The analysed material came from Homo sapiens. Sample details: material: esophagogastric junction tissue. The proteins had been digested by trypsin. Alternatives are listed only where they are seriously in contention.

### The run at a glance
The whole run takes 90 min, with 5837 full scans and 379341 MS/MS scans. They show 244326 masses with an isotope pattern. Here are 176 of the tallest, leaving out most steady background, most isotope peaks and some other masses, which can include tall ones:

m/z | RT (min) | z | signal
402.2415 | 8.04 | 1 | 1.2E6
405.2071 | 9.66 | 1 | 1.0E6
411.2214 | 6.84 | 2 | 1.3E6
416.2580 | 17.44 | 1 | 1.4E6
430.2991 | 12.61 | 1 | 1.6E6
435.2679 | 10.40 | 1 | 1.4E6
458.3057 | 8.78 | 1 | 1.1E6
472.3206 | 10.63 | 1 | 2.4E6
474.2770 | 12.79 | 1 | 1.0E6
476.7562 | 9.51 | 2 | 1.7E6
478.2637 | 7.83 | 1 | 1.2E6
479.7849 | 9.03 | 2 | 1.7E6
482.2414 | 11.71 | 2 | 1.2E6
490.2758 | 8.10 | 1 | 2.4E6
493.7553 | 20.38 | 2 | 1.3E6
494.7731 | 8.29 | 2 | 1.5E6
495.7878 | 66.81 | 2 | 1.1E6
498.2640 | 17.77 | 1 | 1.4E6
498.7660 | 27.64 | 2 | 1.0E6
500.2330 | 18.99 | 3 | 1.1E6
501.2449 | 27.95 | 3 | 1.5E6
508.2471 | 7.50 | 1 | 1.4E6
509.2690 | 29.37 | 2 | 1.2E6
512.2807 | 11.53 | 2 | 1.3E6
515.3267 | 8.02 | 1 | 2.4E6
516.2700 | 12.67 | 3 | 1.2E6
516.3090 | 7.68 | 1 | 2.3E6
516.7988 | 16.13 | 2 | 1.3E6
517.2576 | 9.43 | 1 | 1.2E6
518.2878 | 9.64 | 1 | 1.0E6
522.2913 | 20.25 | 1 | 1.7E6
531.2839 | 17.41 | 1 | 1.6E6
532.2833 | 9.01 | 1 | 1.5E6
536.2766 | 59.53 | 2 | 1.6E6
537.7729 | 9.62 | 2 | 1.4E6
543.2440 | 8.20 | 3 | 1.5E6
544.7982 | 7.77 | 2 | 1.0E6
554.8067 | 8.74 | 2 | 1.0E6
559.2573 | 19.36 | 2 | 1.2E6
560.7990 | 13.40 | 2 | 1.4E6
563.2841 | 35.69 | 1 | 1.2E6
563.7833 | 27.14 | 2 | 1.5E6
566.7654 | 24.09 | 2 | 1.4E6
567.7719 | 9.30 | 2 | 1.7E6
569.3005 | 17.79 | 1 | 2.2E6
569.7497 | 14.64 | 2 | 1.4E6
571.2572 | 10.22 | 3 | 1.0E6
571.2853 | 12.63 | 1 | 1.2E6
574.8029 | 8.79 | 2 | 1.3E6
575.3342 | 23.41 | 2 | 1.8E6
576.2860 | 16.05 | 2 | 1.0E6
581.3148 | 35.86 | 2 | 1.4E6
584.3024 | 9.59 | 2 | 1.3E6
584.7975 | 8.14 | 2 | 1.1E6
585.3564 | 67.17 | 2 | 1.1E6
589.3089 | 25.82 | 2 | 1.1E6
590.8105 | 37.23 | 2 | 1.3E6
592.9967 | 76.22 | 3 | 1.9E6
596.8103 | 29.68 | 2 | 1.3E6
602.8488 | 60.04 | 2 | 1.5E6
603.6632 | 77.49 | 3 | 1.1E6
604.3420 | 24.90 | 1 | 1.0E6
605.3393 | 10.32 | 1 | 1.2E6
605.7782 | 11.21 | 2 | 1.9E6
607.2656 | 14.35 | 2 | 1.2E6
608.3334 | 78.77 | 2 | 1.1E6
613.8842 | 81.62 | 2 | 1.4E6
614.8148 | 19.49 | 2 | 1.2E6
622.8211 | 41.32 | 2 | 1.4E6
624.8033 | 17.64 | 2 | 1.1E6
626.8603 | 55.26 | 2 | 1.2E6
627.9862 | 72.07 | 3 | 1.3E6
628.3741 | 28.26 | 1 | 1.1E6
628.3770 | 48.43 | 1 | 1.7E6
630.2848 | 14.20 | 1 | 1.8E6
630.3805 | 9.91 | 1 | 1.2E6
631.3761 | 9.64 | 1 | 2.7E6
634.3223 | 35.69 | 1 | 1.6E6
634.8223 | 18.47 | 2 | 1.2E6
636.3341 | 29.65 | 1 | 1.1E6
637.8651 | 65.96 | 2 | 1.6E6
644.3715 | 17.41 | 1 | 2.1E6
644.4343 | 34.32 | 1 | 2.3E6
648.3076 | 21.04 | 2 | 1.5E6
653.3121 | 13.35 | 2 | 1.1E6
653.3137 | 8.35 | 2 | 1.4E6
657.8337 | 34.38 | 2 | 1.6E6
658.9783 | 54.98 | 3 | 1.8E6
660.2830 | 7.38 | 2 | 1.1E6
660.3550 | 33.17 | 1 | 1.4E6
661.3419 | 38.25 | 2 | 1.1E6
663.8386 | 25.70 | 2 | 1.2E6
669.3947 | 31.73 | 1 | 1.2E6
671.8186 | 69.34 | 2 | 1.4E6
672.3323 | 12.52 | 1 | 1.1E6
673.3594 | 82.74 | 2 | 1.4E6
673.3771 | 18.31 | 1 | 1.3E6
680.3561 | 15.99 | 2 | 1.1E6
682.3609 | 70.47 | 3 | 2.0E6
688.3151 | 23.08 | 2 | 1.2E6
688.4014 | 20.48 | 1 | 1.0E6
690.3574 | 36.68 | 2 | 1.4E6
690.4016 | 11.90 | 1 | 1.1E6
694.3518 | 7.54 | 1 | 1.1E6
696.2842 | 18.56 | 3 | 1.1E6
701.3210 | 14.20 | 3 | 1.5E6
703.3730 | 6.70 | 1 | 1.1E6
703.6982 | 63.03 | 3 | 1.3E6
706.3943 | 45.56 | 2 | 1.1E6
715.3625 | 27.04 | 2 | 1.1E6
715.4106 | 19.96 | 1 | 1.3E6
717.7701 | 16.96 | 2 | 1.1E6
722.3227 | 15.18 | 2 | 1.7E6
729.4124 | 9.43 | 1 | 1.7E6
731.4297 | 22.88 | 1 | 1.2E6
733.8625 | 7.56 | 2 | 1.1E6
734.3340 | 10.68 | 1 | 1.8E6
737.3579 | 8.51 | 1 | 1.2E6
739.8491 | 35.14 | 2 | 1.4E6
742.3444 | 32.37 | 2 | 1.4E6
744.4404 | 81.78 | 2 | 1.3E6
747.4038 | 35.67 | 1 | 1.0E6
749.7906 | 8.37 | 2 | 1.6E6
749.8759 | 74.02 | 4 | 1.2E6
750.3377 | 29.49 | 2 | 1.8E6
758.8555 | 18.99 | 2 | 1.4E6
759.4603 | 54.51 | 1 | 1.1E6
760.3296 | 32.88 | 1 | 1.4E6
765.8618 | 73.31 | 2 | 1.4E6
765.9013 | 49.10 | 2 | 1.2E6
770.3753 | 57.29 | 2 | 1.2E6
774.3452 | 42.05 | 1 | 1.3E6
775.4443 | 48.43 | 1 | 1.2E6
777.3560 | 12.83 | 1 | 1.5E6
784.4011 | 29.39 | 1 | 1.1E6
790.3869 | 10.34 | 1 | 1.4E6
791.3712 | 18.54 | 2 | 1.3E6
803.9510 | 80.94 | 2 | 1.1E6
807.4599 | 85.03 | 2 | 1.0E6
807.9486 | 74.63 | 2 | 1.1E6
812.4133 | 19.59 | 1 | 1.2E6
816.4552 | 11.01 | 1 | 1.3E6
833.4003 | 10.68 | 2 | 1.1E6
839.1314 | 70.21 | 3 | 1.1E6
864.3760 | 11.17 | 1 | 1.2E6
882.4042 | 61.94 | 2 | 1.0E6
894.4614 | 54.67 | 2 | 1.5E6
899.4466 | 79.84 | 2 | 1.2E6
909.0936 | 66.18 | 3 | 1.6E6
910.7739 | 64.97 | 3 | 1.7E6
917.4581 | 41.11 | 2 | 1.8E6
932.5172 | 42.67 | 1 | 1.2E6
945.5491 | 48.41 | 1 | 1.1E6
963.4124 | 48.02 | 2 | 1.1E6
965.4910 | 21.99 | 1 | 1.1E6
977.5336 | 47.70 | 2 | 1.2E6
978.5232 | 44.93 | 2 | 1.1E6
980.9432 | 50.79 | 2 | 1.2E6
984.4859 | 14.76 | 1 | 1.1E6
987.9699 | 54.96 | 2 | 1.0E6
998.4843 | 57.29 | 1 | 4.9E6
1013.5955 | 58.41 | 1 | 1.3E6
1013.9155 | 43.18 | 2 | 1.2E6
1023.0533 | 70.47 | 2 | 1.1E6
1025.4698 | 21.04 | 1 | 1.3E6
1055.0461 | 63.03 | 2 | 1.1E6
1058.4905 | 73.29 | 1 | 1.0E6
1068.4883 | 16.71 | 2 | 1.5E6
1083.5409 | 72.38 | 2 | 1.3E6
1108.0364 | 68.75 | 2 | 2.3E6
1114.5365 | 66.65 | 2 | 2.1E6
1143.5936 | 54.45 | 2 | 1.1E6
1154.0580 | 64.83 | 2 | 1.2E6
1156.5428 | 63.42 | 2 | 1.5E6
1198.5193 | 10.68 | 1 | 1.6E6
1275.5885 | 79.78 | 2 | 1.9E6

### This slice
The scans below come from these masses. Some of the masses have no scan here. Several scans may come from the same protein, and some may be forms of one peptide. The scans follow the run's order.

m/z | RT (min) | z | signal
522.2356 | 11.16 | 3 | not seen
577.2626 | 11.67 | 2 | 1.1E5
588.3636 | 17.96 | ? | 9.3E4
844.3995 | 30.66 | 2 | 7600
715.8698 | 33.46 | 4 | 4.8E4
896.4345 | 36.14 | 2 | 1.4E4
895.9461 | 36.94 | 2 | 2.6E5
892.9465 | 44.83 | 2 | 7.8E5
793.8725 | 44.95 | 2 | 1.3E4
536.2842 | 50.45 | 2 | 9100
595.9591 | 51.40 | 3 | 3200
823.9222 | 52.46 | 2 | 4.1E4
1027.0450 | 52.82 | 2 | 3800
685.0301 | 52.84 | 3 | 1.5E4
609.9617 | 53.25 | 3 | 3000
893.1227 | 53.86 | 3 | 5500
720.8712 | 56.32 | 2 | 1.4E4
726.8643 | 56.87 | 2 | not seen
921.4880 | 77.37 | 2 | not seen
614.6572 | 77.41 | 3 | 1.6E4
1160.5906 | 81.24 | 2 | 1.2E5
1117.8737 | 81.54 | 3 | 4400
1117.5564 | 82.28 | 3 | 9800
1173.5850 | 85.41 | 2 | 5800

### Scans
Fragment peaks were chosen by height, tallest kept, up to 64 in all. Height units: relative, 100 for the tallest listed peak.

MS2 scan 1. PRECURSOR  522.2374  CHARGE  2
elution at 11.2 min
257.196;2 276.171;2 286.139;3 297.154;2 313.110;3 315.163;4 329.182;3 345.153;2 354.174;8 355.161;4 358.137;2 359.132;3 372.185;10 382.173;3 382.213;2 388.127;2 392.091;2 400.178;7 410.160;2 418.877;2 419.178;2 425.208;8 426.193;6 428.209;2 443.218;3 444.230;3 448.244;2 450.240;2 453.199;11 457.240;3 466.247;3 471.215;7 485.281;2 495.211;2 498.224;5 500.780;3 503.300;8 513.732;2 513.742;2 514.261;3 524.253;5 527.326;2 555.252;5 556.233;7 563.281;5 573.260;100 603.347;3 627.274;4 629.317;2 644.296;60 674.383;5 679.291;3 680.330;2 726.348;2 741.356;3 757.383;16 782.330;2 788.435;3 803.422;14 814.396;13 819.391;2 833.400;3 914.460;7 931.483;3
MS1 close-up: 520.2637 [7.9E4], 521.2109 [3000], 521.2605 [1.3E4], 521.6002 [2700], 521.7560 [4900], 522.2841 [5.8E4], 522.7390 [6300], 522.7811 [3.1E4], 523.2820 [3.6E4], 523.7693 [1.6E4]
Best hit: GGN(deam)GLAPGEDR (prob. 85%)
From: N-acetylgalactosaminyltransferase 7 (GALNT7, Q86SF2)
Peak assignments: y5 at 573.260; y6 at 644.296; y7 at 757.383; y8 at 814.396; b6-H2O at 453.199; a5 at 372.185; b5 at 400.178; b6 at 471.215; y5-NH3 at 556.233; y5-H2O at 555.252; internal APGE at 355.161; y6-NH3 at 627.274; b5-H2O at 382.173; internal N(deam)GL at 286.139; precursor-NH3^2+ at 513.732; y3 at 419.178

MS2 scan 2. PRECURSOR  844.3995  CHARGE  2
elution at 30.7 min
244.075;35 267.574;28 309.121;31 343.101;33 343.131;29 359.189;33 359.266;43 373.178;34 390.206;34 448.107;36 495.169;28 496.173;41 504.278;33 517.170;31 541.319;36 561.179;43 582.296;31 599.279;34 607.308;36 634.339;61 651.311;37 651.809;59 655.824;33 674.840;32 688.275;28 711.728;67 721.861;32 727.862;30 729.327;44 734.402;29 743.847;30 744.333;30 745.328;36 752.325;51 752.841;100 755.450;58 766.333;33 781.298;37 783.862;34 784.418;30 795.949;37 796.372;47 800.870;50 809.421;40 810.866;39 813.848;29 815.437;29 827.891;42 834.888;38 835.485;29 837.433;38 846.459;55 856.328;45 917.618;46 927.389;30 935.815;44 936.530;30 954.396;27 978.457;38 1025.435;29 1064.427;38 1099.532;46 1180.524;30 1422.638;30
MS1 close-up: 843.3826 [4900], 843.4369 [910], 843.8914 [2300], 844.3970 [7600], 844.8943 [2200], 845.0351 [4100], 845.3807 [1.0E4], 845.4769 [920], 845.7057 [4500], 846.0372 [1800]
Best hit: ALSDC(cam)GDHVVIMNTR (prob. 40%)
From: Large ribosomal subunit protein uL13m (MRPL13, Q9BYD1), if the peptide is right
Peak assignments: y5 at 634.339; y11^2+ iso1 at 651.809; y13^2+ at 752.325; b8 at 856.328; y11^2+ at 651.311; y3-NH3 at 373.178; y3 at 390.206; y7-NH3 at 815.437

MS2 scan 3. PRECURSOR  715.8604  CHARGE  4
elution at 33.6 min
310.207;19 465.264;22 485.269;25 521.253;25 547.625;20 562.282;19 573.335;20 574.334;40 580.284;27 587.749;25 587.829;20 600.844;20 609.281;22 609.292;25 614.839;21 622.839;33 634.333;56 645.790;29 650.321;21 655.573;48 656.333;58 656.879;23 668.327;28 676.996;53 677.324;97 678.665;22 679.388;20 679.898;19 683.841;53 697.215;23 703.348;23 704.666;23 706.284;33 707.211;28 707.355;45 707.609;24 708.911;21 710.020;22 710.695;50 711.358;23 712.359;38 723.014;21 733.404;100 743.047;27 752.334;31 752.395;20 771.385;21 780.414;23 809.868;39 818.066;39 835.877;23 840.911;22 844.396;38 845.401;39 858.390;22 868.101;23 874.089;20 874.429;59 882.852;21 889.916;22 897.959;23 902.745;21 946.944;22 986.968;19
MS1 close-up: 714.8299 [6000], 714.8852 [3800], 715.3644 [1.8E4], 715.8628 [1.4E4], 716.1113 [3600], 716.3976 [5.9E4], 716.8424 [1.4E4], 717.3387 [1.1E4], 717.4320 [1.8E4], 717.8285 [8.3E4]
Best hit: LQGLHKPVYHALSDC(cam)GDHVVIMNTR (prob. 90%)
From: Large ribosomal subunit protein uL13m (MRPL13, Q9BYD1)
Peak assignments: y6 at 733.404; y5 at 634.333; b18^3+ at 676.996; y15^2+ at 844.396; b11^2+ at 622.839; y13^2+ at 752.334; b20^3+ at 743.047; y8^2+ at 485.269; y4 at 521.253; b14^2+ at 780.414; y15-NH3^2+ at 835.877; precursor-H2O^4+ at 711.358; b19^3+ at 710.020; y20^3+ at 771.385; b12^2+ at 679.388; y10-H2O^2+ at 562.282

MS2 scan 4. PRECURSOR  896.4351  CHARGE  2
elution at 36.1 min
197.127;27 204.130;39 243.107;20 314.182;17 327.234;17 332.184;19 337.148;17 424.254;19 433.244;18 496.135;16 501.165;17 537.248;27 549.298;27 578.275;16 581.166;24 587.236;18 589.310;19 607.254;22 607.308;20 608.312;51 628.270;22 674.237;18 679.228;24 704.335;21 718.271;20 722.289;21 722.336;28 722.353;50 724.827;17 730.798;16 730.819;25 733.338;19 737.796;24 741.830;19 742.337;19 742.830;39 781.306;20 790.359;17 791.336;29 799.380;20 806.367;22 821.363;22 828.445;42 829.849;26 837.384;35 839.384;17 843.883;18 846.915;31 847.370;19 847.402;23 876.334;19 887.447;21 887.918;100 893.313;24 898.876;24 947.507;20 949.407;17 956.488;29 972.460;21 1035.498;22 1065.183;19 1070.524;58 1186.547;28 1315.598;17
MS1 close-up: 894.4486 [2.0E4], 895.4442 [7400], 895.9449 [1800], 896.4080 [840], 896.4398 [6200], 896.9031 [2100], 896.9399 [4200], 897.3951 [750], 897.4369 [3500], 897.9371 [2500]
Best hit: VPLQQNFQDN(deam)QFQGK (prob. 50%); VPLQQNFQDNQ(deam)FQGK (prob. 10%)
The site of the modification is ambiguous.
From: Neutrophil gelatinase-associated lipocalin (LCN2, P80188), if the peptide is right
Peak assignments, taking the likeliest candidate: precursor-NH3^2+ at 887.918; b9 at 1070.524; y6 at 722.353; y2 at 204.130; y7 at 837.384; y14^2+ at 846.915; b2 at 197.127; b5-NH3 at 549.298; precursor-H2O^2+ at 887.447; y5 at 607.308; y12^2+ at 741.830; y12^2+ iso1 at 742.337; y3-H2O at 314.182

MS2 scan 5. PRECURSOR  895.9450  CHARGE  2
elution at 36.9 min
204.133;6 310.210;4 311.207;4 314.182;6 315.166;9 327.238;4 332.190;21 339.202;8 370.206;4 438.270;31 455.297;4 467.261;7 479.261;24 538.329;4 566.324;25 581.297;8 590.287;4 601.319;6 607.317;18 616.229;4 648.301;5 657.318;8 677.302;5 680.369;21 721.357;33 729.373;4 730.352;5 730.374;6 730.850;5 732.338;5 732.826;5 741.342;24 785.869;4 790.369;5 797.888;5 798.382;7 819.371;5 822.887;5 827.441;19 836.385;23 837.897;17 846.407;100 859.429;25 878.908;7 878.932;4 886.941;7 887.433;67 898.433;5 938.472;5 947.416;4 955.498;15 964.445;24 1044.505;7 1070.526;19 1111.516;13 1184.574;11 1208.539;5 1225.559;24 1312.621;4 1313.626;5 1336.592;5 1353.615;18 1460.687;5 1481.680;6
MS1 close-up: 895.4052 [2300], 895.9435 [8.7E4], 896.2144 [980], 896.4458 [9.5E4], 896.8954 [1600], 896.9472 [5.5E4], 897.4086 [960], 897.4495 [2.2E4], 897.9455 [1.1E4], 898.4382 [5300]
Best hit: VPLQQNFQDNQFQGK (prob. 99%)
From: Neutrophil gelatinase-associated lipocalin (LCN2, P80188)
Peak assignments: y14^2+ at 846.407; precursor-NH3^2+ at 887.433; y6 at 721.357; b4 at 438.270; b5 at 566.324; y10 at 1225.559; y8 at 964.445; y4 at 479.261; y12^2+ at 741.342; y7 at 836.385; b6 at 680.369; y3 at 332.190; b9 at 1070.526; b7 at 827.441; y11 at 1353.615; y5 at 607.317; y14-NH3^2+ at 837.897; b8 at 955.498; y9 at 1111.516; b10 at 1184.574; y3-NH3 at 315.166; internal PLQ at 339.202; y13^2+ iso1 at 798.382; precursor-H2O^2+ at 886.941; internal PLQQ at 467.261; y2 at 204.133; y12 at 1481.680; y3-H2O at 314.182; b11 iso1 at 1313.626; y7-NH3 at 819.371; y11^2+ at 677.302; b8-NH3 at 938.472; y10-NH3 at 1208.539; y12-NH3^2+ at 732.826; y11-NH3 at 1336.592; y12-H2O^2+ at 732.338; y13^2+ at 797.888; b3 at 310.210; y8-NH3 at 947.416; a5 at 538.329; b11 at 1312.621; internal LQQ at 370.206; y5-NH3 at 590.287

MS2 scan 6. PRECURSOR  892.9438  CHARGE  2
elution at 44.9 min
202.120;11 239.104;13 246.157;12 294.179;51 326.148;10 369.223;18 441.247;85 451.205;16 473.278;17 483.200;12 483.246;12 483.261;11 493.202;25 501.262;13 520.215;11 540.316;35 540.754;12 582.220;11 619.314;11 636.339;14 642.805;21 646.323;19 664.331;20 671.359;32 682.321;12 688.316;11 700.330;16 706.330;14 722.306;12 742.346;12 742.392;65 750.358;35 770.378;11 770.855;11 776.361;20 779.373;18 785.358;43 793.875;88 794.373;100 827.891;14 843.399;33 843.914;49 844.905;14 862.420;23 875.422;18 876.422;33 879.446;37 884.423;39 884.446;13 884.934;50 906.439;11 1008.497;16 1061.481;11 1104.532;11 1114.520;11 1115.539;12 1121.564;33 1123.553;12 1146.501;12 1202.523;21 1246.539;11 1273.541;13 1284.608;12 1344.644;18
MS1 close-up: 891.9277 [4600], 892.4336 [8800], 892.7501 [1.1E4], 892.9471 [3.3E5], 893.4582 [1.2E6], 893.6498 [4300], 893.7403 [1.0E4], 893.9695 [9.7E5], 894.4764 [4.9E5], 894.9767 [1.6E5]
Best hit: VVSTNYNQHAMVFFK (prob. 99%)
From: Neutrophil gelatinase-associated lipocalin (LCN2, P80188)
Peak assignments: y13^2+ iso1 at 794.373; y13^2+ at 793.875; y3 at 441.247; y6 at 742.392; y2 at 294.179; y13-NH3^2+ at 785.358; precursor-NH3^2+ at 884.423; y7 at 879.446; y12^2+ at 750.358; y4 at 540.316; y9 at 1121.564; y14^2+ at 843.399; y5 at 671.359; internal TNYN at 493.202; y7-NH3 at 862.420; y10^2+ at 642.805; b6 at 664.331; b6-H2O at 646.323; b12 at 1344.644; internal NQHA at 451.205; b5 at 501.262; y10 at 1284.608; b10 at 1114.520; internal NYNQ at 520.215; b8 at 906.439; y9-NH3 at 1104.532; b5-H2O at 483.261

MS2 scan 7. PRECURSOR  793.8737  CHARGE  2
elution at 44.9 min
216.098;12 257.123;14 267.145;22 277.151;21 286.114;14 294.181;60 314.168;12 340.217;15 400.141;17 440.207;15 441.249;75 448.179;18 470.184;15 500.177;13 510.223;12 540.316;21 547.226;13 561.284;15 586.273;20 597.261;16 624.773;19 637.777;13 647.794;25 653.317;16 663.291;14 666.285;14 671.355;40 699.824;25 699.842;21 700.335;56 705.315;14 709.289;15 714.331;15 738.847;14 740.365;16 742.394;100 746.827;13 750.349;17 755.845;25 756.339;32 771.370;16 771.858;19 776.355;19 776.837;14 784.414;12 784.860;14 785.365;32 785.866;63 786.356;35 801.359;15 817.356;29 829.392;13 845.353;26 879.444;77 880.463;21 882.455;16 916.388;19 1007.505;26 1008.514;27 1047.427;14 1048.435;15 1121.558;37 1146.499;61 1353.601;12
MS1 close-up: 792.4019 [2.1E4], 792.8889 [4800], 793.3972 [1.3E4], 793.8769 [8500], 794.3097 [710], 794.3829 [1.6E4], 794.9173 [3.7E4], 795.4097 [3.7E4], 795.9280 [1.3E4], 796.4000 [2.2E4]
Compared with scan 6, this peptide measures about 198.14 Da lighter. Shared peaks include that scan's y2, y3, y4, y5, y6, y7, y9 and y12^2+. Moved by the same mass: scan 6's b10 to 916.388 (b8 here), b12 to 1146.499 (b10 here).
Best hit: STNYNQHAMVFFK (prob. 99%)
From: Neutrophil gelatinase-associated lipocalin (LCN2, P80188)
Peak assignments: y6 at 742.394; y7 at 879.444; y3 at 441.249; b10 at 1146.499; y2 at 294.181; y5 at 671.355; y9 at 1121.558; precursor-NH3^2+ at 785.365; a7 at 817.356; y8 iso1 at 1008.514; b7 at 845.353; y8 at 1007.505; y11^2+ at 699.842; y2-NH3 at 277.151; y4 at 540.316; b8 at 916.388; b4-H2O at 448.179; y12^2+ at 750.349; y9^2+ at 561.284; b9 iso1 at 1048.435; precursor-H2O^2+ at 784.860; b9 at 1047.427; internal TN at 216.098

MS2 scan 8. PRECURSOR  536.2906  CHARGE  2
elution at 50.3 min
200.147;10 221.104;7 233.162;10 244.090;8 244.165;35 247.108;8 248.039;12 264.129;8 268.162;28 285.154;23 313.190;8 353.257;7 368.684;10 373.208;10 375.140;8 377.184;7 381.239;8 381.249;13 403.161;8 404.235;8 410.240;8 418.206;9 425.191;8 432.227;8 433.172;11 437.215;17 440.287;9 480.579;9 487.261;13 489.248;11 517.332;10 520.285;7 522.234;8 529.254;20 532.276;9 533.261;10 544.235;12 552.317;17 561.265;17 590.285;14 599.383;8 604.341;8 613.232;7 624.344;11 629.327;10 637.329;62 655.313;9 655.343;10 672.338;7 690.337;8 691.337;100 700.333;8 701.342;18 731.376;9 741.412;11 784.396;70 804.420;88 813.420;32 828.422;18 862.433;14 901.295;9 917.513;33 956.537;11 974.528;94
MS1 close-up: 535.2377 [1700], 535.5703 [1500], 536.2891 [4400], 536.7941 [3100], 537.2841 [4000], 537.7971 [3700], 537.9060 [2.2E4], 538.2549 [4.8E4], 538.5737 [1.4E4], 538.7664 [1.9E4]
Best hit: PGILGNFEPK (prob. 99%)
From: N-acetylgalactosaminyltransferase 7 (GALNT7, Q86SF2)
Peak assignments: y6 at 691.337; y9 at 974.528; y7 at 804.420; y2 at 244.165; y8 at 917.513; b3 at 268.162; internal LGN at 285.154; b8 at 828.422; b6 at 552.317; b4 at 381.249; y3 at 373.208

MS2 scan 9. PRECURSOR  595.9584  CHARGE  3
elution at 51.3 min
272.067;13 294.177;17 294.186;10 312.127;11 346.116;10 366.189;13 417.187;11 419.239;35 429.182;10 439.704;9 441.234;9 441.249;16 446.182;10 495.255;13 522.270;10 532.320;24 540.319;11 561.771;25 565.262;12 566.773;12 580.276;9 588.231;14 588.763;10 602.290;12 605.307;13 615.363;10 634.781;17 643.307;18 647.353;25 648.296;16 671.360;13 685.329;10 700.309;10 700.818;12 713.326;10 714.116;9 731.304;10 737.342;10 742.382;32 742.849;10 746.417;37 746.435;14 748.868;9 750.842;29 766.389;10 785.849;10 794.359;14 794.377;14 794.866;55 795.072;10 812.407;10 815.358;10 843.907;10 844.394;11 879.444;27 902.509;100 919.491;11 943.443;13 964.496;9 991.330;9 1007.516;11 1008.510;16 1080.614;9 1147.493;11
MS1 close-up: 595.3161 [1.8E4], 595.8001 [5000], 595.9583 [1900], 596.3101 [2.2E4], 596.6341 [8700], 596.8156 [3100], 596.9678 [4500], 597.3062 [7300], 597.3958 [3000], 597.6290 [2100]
Relative to scan 6, this peptide measures about 0.98 Da heavier. Recurring here: that scan's y2, y3, y4, y5, y6 and y7. Moved by the same mass, divided by the ion's charge: scan 6's y10^2+ to 643.307, y12^2+ to 750.842, y13^2+ to 794.359, y14^2+ to 843.907.
Best hit: VVSTNYN(deam)QHAMVFFK (prob. 85%); VVSTNYNQ(deam)HAMVFFK (prob. 10%)
The site of the modification is ambiguous.
From: Neutrophil gelatinase-associated lipocalin (LCN2, P80188)
Peak assignments, taking the likeliest candidate: y6 at 742.382; y12^2+ at 750.842; y7 at 879.444; y9^2+ at 561.771; y10^2+ at 643.307; y10-NH3^2+ at 634.781; y2 at 294.177; y3 at 441.249; y13^2+ at 794.359; y5 at 671.360; y8 at 1007.516; y4 at 540.319; y14^2+ at 843.907; y13-NH3^2+ at 785.849

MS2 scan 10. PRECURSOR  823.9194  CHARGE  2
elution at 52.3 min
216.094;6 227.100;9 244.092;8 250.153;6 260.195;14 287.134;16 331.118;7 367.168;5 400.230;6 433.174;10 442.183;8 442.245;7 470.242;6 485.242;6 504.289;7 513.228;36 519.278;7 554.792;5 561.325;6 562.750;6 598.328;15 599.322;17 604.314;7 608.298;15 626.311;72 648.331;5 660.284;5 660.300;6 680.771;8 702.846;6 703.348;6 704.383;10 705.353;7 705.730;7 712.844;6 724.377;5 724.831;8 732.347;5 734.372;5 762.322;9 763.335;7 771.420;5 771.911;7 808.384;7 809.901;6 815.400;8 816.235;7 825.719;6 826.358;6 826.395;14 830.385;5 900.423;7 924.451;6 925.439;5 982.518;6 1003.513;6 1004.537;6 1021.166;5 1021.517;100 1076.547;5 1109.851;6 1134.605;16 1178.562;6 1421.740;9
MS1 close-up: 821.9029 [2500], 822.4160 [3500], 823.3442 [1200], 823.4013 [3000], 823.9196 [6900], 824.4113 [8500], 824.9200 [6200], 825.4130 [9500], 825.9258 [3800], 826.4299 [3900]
Best hit: PESQALPYGDISELK (prob. 90%)
From: N-acetylgalactosaminyltransferase 7 (GALNT7, Q86SF2)
Peak assignments: y9 at 1021.517; b6 at 626.311; b5 at 513.228; y10 at 1134.605; internal SQA at 287.134; b6-H2O at 608.298; y2 at 260.195; y6 at 704.383; b2 at 227.100; precursor-NH3^2+ at 815.400; b7-H2O at 705.353; y9-H2O at 1003.513; y8 at 924.451; b9-H2O at 925.439

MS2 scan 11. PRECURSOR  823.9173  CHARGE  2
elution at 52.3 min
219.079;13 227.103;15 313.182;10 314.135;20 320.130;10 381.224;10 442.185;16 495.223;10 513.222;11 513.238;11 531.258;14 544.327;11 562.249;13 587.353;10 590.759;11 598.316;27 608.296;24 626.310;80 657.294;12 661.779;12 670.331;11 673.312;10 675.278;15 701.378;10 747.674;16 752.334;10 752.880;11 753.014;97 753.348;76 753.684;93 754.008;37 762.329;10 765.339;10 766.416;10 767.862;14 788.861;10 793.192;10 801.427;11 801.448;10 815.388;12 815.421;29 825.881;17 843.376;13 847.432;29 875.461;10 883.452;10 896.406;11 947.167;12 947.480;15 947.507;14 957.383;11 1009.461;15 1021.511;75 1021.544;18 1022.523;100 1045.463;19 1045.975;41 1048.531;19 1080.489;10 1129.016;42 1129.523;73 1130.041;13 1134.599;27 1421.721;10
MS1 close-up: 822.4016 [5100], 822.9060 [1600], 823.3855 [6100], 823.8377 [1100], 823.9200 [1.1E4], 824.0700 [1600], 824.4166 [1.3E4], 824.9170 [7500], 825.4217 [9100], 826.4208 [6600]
The same precursor as scan 10 and at about the same time. Shared peaks include that scan's b2, b5, b6, y9 and y10.
Best hit: PESQALPYGDISELK (prob. 50%)
From: N-acetylgalactosaminyltransferase 7 (GALNT7, Q86SF2), if the peptide is right
Peak assignments: b6 at 626.310; y9 at 1021.511; a6 at 598.316; y10 at 1134.599; b6-H2O at 608.296; b3 at 314.135; b4 at 442.185; b2 at 227.103; b5 at 513.238; b5-H2O at 495.223

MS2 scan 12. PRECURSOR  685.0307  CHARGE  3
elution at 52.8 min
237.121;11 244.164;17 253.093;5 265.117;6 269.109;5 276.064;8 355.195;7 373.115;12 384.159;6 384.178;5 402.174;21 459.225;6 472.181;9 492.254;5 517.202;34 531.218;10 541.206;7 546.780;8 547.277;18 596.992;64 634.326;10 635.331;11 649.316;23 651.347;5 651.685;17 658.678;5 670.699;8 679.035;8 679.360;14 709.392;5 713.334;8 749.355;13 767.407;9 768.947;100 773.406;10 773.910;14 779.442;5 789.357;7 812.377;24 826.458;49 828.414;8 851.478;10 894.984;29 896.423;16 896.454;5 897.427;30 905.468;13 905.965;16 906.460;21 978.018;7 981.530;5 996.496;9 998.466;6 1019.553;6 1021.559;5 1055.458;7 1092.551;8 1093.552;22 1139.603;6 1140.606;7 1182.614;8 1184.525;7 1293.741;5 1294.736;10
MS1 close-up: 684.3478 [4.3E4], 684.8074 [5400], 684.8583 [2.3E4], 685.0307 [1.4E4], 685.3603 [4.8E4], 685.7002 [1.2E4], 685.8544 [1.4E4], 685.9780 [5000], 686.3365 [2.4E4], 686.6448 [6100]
Best hit: TYHDPVLRPGILGNFEPK (prob. 90%)
From: N-acetylgalactosaminyltransferase 7 (GALNT7, Q86SF2)
Peak assignments: y14^2+ at 768.947; y16^3+ at 596.992; y15^2+ at 826.458; b4 at 517.202; y16^2+ at 894.984; b3 at 402.174; b16^2+ iso2 at 906.460; y2 at 244.164; b16^2+ iso1 at 905.965; precursor-NH3^3+ at 679.360; b16^2+ at 905.468; a2 at 237.121; y5 at 634.326; b14^2+ at 767.407; precursor-H2O^3+ at 679.035; y3-H2O at 355.195; b3-H2O at 384.159; b2 at 265.117; y17^3+ at 651.347; b16-H2O^2+ at 896.454

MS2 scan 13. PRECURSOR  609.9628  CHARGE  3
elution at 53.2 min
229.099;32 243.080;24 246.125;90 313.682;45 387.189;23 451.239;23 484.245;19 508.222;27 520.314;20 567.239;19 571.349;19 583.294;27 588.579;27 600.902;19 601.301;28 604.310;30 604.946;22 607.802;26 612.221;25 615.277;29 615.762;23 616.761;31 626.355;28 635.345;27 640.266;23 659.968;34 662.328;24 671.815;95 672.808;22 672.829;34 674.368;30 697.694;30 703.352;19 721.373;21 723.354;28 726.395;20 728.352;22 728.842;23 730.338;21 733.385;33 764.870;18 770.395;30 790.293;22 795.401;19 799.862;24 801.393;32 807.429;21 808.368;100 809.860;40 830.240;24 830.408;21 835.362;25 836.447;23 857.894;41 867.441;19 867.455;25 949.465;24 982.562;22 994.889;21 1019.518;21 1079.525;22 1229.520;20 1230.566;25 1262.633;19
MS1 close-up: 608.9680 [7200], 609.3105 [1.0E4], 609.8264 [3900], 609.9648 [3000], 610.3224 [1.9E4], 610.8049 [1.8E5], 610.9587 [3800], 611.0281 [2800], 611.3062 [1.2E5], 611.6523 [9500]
Best hit: IVC(cam)ILDVYENMHHGK (prob. 65%)
From: MAP kinase-activated protein kinase 3 (MAPKAPK3, Q16644), if the peptide is right
Peak assignments: y13^2+ at 808.368; y11^2+ at 671.815; y14^2+ at 857.894; y10^2+ at 615.277; y8^2+ at 508.222; y7-NH3 at 835.362; y13-NH3^2+ at 799.862; y12^2+ at 728.352; y10 at 1229.520

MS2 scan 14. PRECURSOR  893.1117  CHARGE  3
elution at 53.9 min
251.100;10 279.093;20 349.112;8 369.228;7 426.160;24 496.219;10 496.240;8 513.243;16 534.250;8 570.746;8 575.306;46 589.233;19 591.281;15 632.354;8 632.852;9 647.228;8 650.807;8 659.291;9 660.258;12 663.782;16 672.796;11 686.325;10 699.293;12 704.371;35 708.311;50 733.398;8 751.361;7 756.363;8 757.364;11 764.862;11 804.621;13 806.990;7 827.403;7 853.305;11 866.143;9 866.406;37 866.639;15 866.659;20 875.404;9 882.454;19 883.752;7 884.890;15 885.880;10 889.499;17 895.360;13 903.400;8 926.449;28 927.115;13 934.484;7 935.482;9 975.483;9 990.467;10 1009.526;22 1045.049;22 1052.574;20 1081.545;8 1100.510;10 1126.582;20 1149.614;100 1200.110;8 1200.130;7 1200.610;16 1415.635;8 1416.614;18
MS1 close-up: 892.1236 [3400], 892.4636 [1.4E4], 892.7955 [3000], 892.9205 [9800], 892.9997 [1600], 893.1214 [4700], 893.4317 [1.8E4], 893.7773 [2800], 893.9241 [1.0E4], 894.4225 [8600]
Best hit: DYFYASRPESQALPYGDISELKK (prob. 90%)
From: N-acetylgalactosaminyltransferase 7 (GALNT7, Q86SF2)
Peak assignments: y10 at 1149.614; b12^2+ at 708.311; y10^2+ at 575.306; b3 at 426.160; y18^2+ at 1009.526; y19^2+ at 1045.049; y9 at 1052.574; y20^2+ at 1126.582; b2 at 279.093; b4 at 589.233; y8 at 889.499; y21^2+ iso1 at 1200.610; b11-H2O^2+ at 663.782; b5 at 660.258; b13^2+ at 764.862; b11^2+ at 672.796; a2 at 251.100; a7 at 875.404; b7 at 903.400; y21^2+ at 1200.110; b12 at 1415.635

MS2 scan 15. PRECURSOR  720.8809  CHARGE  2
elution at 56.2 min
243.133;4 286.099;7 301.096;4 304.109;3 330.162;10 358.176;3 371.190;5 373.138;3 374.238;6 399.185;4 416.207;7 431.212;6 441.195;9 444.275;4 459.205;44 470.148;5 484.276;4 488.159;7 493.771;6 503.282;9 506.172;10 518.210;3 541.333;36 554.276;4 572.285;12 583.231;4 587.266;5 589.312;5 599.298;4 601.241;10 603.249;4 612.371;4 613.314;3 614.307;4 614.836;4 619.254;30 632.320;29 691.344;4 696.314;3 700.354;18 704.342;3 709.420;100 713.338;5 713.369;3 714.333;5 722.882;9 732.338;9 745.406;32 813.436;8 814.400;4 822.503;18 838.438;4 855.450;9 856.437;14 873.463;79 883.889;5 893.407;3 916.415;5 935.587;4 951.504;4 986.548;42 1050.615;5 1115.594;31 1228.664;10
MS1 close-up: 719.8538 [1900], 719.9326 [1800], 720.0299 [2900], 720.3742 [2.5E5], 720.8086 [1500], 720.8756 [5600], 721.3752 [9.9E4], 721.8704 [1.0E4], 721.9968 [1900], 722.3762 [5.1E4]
Best hit: DSTSDLIPAPPLSK (prob. 99%)
From: Neutrophil gelatinase-associated lipocalin (LCN2, P80188)
Peak assignments: y7 at 709.420; y5 at 541.333; b6 at 619.254; y8 at 822.503; b5 at 506.172; b6-H2O at 601.241; b7 at 732.338; b3-H2O at 286.099; b5-H2O at 488.159; b7-H2O at 714.333; y10 at 1050.615; y9 at 935.587; y4 at 444.275; y6 at 612.371; b4-H2O at 373.138; a7 at 704.342; b3 at 304.109

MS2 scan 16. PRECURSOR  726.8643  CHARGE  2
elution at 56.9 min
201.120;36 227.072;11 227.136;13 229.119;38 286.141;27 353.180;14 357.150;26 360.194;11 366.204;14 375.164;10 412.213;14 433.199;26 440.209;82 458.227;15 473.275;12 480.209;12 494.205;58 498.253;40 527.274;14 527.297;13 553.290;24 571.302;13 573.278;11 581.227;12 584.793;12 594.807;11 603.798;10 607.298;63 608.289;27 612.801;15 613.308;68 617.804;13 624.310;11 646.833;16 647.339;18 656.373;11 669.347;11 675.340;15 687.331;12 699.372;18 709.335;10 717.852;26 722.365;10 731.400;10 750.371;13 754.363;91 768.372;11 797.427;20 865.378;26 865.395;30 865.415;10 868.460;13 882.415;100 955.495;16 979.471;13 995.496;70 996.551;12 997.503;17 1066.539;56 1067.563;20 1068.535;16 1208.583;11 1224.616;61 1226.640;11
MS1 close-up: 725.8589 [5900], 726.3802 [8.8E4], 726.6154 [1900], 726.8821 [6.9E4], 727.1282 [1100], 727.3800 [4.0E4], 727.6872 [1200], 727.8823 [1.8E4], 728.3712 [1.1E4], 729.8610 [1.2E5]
Best hit: DIGTAIQFLHSHN (prob. 99%)
From: MAP kinase-activated protein kinase 3 (MAPKAPK3, Q16644)
Peak assignments: y7 at 882.415; y6 at 754.363; b5-H2O at 440.209; y8 at 995.496; y5 at 607.298; y11 at 1224.616; y4 at 494.205; y9 at 1066.539; y8^2+ at 498.253; b2 at 229.119; a2 at 201.120; y7-NH3 at 865.395; b3 at 286.141; precursor-H2O^2+ at 717.852; y3 at 357.150; y7-NH3^2+ at 433.199; b6-H2O at 553.290; b7 at 699.372; y11^2+ at 612.801; b5 at 458.227; b6 at 571.302; y12^2+ at 669.347; y11-H2O^2+ at 603.798

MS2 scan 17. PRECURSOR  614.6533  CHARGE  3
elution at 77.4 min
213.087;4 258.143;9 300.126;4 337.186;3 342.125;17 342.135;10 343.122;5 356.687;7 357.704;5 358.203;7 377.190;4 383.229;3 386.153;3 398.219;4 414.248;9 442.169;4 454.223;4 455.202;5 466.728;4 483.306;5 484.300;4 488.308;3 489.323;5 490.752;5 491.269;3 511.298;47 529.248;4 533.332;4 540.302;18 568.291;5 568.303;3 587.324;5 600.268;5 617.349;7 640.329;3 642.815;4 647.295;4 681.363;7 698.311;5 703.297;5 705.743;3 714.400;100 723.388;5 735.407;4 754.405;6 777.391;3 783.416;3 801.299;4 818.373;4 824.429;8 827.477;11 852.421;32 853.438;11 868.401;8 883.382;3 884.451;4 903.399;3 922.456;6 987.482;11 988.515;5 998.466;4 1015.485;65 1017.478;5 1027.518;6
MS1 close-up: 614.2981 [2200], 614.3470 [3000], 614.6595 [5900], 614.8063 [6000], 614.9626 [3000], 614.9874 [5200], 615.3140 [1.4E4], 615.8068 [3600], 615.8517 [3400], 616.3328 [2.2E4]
Best hit: LHLFPDEYIPEDILK (prob. 99%)
From: Large ribosomal subunit protein uL13m (MRPL13, Q9BYD1)
Peak assignments: y6 at 714.400; b8 at 1015.485; b4 at 511.298; b7 at 852.421; y7 at 827.477; y7^2+ at 414.248; a7 at 824.429; y5 at 617.349; y6^2+ at 357.704; a4 at 483.306; internal PEDIL at 568.291; b6 at 723.388; internal PD at 213.087; internal HLF at 398.219; y4 at 488.308

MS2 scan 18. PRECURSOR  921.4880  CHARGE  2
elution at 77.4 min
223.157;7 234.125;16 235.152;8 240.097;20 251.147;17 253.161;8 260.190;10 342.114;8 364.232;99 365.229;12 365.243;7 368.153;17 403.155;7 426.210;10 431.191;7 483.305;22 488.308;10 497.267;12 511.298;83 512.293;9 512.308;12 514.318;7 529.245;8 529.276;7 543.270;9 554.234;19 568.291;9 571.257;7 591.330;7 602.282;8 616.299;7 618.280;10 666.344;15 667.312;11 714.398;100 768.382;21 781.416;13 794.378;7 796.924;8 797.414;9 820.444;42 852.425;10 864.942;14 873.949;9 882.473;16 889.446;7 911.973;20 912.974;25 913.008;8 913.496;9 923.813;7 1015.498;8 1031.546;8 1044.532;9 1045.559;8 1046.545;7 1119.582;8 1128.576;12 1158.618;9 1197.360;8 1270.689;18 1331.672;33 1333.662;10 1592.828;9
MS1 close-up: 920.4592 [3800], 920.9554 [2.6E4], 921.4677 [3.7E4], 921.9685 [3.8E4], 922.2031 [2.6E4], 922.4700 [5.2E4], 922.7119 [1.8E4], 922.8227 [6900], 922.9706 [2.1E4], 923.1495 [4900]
The same neutral mass as scan 17, in a different charge state and at about the same time. Shared peaks include scan 17's b4, b7, b8, y4 and y6.
Best hit: LHLFPDEYIPEDILK (prob. 99%)
From: Large ribosomal subunit protein uL13m (MRPL13, Q9BYD1)
Peak assignments: y6 at 714.398; b3 at 364.232; b4 at 511.298; y11 at 1331.672; precursor-NH3^2+ at 912.974; a4 at 483.305; b2 at 251.147; y11^2+ at 666.344; y14^2+ at 864.942; b9 at 1128.576; y4 at 488.308; b7 at 852.425; b8 at 1015.498; y9 at 1119.582; a2 at 223.157

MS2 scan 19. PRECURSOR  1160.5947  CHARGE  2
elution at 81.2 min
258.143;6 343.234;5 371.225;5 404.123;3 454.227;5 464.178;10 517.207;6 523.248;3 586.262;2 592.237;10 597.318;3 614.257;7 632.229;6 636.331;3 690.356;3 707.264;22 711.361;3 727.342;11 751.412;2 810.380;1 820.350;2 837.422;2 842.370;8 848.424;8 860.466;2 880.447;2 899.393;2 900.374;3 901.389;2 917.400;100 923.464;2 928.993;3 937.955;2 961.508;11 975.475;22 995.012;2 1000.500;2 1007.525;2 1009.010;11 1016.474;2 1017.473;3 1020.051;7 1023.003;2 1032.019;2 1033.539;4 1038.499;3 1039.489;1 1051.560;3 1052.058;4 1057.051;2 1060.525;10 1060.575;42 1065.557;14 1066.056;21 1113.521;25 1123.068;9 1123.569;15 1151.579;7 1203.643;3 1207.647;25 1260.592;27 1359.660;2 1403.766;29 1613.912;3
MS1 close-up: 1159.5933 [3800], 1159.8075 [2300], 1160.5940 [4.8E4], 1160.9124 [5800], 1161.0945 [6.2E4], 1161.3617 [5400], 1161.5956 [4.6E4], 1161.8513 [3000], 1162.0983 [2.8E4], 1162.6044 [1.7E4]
Best hit: SLGLPENHIVFPVPIDQC(cam)IDG (prob. 99%)
From: Neutrophil gelatinase-associated lipocalin (LCN2, P80188)
Peak assignments: y8 at 917.400; b10 at 1060.575; b13 at 1403.766; y11 at 1260.592; y10 at 1113.521; b11 at 1207.647; y17^2+ at 975.475; y6 at 707.264; b19^2+ iso1 at 1066.056; b20^2+ iso1 at 1123.569; b19^2+ at 1065.557; b9 at 961.508; b18^2+ at 1009.010; internal PIDQC(cam)I at 727.342; y5 at 592.237; y19^2+ at 1060.525; y4 at 464.178; b20^2+ at 1123.068; b8 at 848.424; internal PIDQC(cam) at 614.257; precursor-H2O^2+ at 1151.579; internal IDQC(cam) at 517.207; b3 at 258.143; a4 at 343.234; internal LPEN at 454.227; b4 at 371.225; b17^2+ at 928.993; b6 at 597.318; b15 at 1613.912; internal PENHIV at 690.356; y8-NH3 at 900.374; internal DQC(cam) at 404.123; b7 at 711.361; y18^2+ at 1032.019; b19-NH3^2+ at 1057.051; y7 at 820.350; b18-NH3^2+ at 1000.500; y8-H2O at 899.393; y18-H2O^2+ at 1023.003; y12 at 1359.660; y9 at 1016.474

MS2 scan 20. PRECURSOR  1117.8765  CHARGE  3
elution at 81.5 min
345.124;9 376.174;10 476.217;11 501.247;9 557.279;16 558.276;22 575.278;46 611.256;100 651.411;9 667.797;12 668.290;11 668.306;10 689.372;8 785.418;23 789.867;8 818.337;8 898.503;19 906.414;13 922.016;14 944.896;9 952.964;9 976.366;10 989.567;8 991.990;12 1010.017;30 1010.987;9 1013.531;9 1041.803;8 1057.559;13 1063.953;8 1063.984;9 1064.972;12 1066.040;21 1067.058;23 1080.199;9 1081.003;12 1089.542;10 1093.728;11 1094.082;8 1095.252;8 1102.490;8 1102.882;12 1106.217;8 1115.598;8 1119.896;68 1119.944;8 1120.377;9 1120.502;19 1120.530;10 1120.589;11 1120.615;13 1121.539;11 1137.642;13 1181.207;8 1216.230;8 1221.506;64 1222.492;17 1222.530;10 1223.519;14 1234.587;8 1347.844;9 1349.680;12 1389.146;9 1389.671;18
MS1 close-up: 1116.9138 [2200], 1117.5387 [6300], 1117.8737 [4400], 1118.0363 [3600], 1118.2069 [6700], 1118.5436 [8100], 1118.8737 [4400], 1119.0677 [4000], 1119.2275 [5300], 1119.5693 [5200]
Best hit: TIC(cam)TVPLIDVIN(deam)GNTYEIIPQGGGDEDGYAR (prob. 65%); TIC(cam)TVPLIDVINGN(deam)TYEIIPQGGGDEDGYAR (prob. 15%)
The site of the modification is ambiguous.
From: N-acetylgalactosaminyltransferase 7 (GALNT7, Q86SF2), if the peptide is right
Peak assignments, taking the likeliest candidate: y12^2+ at 611.256; y12 at 1221.506; b5 at 575.278; b7 at 785.418; b8 at 898.503; y21^2+ at 1120.502; b5-H2O at 557.279; y13^2+ at 667.797; b4 at 476.217; y26^2+ at 1389.146; b9 at 1013.531; y20^2+ at 1063.953

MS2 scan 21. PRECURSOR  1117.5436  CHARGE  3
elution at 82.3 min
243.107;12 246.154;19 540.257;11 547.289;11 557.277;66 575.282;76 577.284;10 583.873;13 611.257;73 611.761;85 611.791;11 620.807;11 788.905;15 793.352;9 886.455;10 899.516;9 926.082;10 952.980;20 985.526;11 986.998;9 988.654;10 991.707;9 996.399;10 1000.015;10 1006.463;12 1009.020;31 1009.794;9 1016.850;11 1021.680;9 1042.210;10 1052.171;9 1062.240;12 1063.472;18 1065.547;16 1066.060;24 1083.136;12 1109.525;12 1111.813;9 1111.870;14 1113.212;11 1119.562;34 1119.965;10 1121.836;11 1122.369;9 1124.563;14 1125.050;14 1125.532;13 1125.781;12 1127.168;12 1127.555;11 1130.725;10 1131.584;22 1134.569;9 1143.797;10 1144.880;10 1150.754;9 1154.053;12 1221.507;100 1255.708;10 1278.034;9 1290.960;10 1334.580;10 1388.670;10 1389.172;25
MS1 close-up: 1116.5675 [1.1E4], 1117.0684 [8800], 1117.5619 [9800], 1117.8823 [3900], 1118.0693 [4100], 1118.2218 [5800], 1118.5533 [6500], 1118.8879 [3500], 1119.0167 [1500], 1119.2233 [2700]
Best hit: TIC(cam)TVPLIDVINGNTYEIIPQGGGDEDGYAR (prob. 60%)
From: N-acetylgalactosaminyltransferase 7 (GALNT7, Q86SF2), if the peptide is right
Peak assignments: y12 at 1221.507; y12^2+ iso1 at 611.761; b5 at 575.282; y12^2+ at 611.257; b5-H2O at 557.277; y26^2+ iso1 at 1389.172; y2 at 246.154; y20^2+ at 1063.472; precursor-NH3^3+ at 1111.870; internal QGG at 243.107; a5 at 547.289; y13 at 1334.580; y10 at 996.399; y26^2+ at 1388.670

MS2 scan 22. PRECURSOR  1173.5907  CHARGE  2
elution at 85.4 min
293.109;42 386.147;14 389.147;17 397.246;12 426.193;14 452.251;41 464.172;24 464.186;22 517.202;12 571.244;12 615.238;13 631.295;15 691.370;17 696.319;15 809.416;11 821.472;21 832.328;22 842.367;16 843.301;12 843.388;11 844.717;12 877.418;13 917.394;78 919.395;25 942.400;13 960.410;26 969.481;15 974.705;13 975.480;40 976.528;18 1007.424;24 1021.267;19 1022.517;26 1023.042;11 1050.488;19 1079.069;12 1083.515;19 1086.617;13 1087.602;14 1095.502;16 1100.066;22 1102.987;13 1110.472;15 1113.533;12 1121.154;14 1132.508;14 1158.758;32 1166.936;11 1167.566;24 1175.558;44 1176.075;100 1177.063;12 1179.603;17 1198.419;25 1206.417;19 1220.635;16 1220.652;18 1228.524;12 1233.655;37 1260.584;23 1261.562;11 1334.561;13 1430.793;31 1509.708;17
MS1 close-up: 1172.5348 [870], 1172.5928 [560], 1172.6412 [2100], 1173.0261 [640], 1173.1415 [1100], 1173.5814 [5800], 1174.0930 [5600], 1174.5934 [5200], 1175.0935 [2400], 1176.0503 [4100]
Best hit: (+26)-SLGLPENHIVFPVPIDQC(cam)IDG (prob. 35%)
From: Neutrophil gelatinase-associated lipocalin (LCN2, P80188), if the peptide is right
Peak assignments: y8 at 917.394; y17^2+ at 975.480; b11 at 1233.655; y11 at 1260.584; y4 at 464.186; y10-H2O at 1095.502; y10 at 1113.533; b4 at 397.246

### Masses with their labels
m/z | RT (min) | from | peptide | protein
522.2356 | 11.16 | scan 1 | GGN(deam)GLAPGEDR | GALNT7
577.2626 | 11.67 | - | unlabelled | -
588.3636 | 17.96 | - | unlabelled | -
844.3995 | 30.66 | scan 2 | ALSDC(cam)GDHVVIMNTR (only a guess) | MRPL13, if the peptide is right
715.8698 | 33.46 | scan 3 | LQGLHKPVYHALSDC(cam)GDHVVIMNTR | MRPL13
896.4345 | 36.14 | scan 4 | VPLQQNFQDN(deam)QFQGK (uncertain) | LCN2, if the peptide is right
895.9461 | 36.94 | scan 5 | VPLQQNFQDNQFQGK | LCN2
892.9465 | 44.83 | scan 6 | VVSTNYNQHAMVFFK | LCN2
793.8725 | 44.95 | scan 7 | STNYNQHAMVFFK | LCN2
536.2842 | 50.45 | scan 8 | PGILGNFEPK | GALNT7
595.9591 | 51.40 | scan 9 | VVSTNYN(deam)QHAMVFFK (site uncertain) | LCN2
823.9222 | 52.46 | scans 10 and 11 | PESQALPYGDISELK | GALNT7
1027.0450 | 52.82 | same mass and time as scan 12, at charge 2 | TYHDPVLRPGILGNFEPK | GALNT7
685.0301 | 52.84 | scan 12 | TYHDPVLRPGILGNFEPK | GALNT7
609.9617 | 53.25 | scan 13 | IVC(cam)ILDVYENMHHGK (uncertain) | MAPKAPK3, if the peptide is right
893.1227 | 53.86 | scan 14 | DYFYASRPESQALPYGDISELKK | GALNT7
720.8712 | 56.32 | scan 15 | DSTSDLIPAPPLSK | LCN2
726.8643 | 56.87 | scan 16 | DIGTAIQFLHSHN | MAPKAPK3
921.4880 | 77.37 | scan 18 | LHLFPDEYIPEDILK | MRPL13
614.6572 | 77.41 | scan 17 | LHLFPDEYIPEDILK | MRPL13
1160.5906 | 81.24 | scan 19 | SLGLPENHIVFPVPIDQC(cam)IDG | LCN2
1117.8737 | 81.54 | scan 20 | TIC(cam)TVPLIDVIN(deam)GNTYEIIPQGGGDEDGYAR (uncertain) | GALNT7, if the peptide is right
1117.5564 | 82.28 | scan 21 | TIC(cam)TVPLIDVINGNTYEIIPQGGGDEDGYAR (uncertain) | GALNT7, if the peptide is right
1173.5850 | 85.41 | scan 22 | (+26)-SLGLPENHIVFPVPIDQC(cam)IDG (only a guess) | LCN2, if the peptide is right

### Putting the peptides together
- Scans 1, 8, 10, 12 and 14: 5 peptides of N-acetylgalactosaminyltransferase 7 (GALNT7, Q86SF2). These scans cover residues 55-65, 121-138 and 478-500 of its 657 residues. Scans 11, 20 and 21 may belong here too.
- Scans 3, 17 and 18: 2 peptides of Large ribosomal subunit protein uL13m (MRPL13, Q9BYD1). These scans cover residues 39-63 and 125-139 of its 178 residues. Scan 2 may belong here too.
- Scans 5, 6, 7, 9, 15 and 19: 5 peptides of Neutrophil gelatinase-associated lipocalin (LCN2, P80188). These scans cover residues 22-50, 130-144 and 178-198 of its 198 residues. Scans 4 and 22 may belong here too.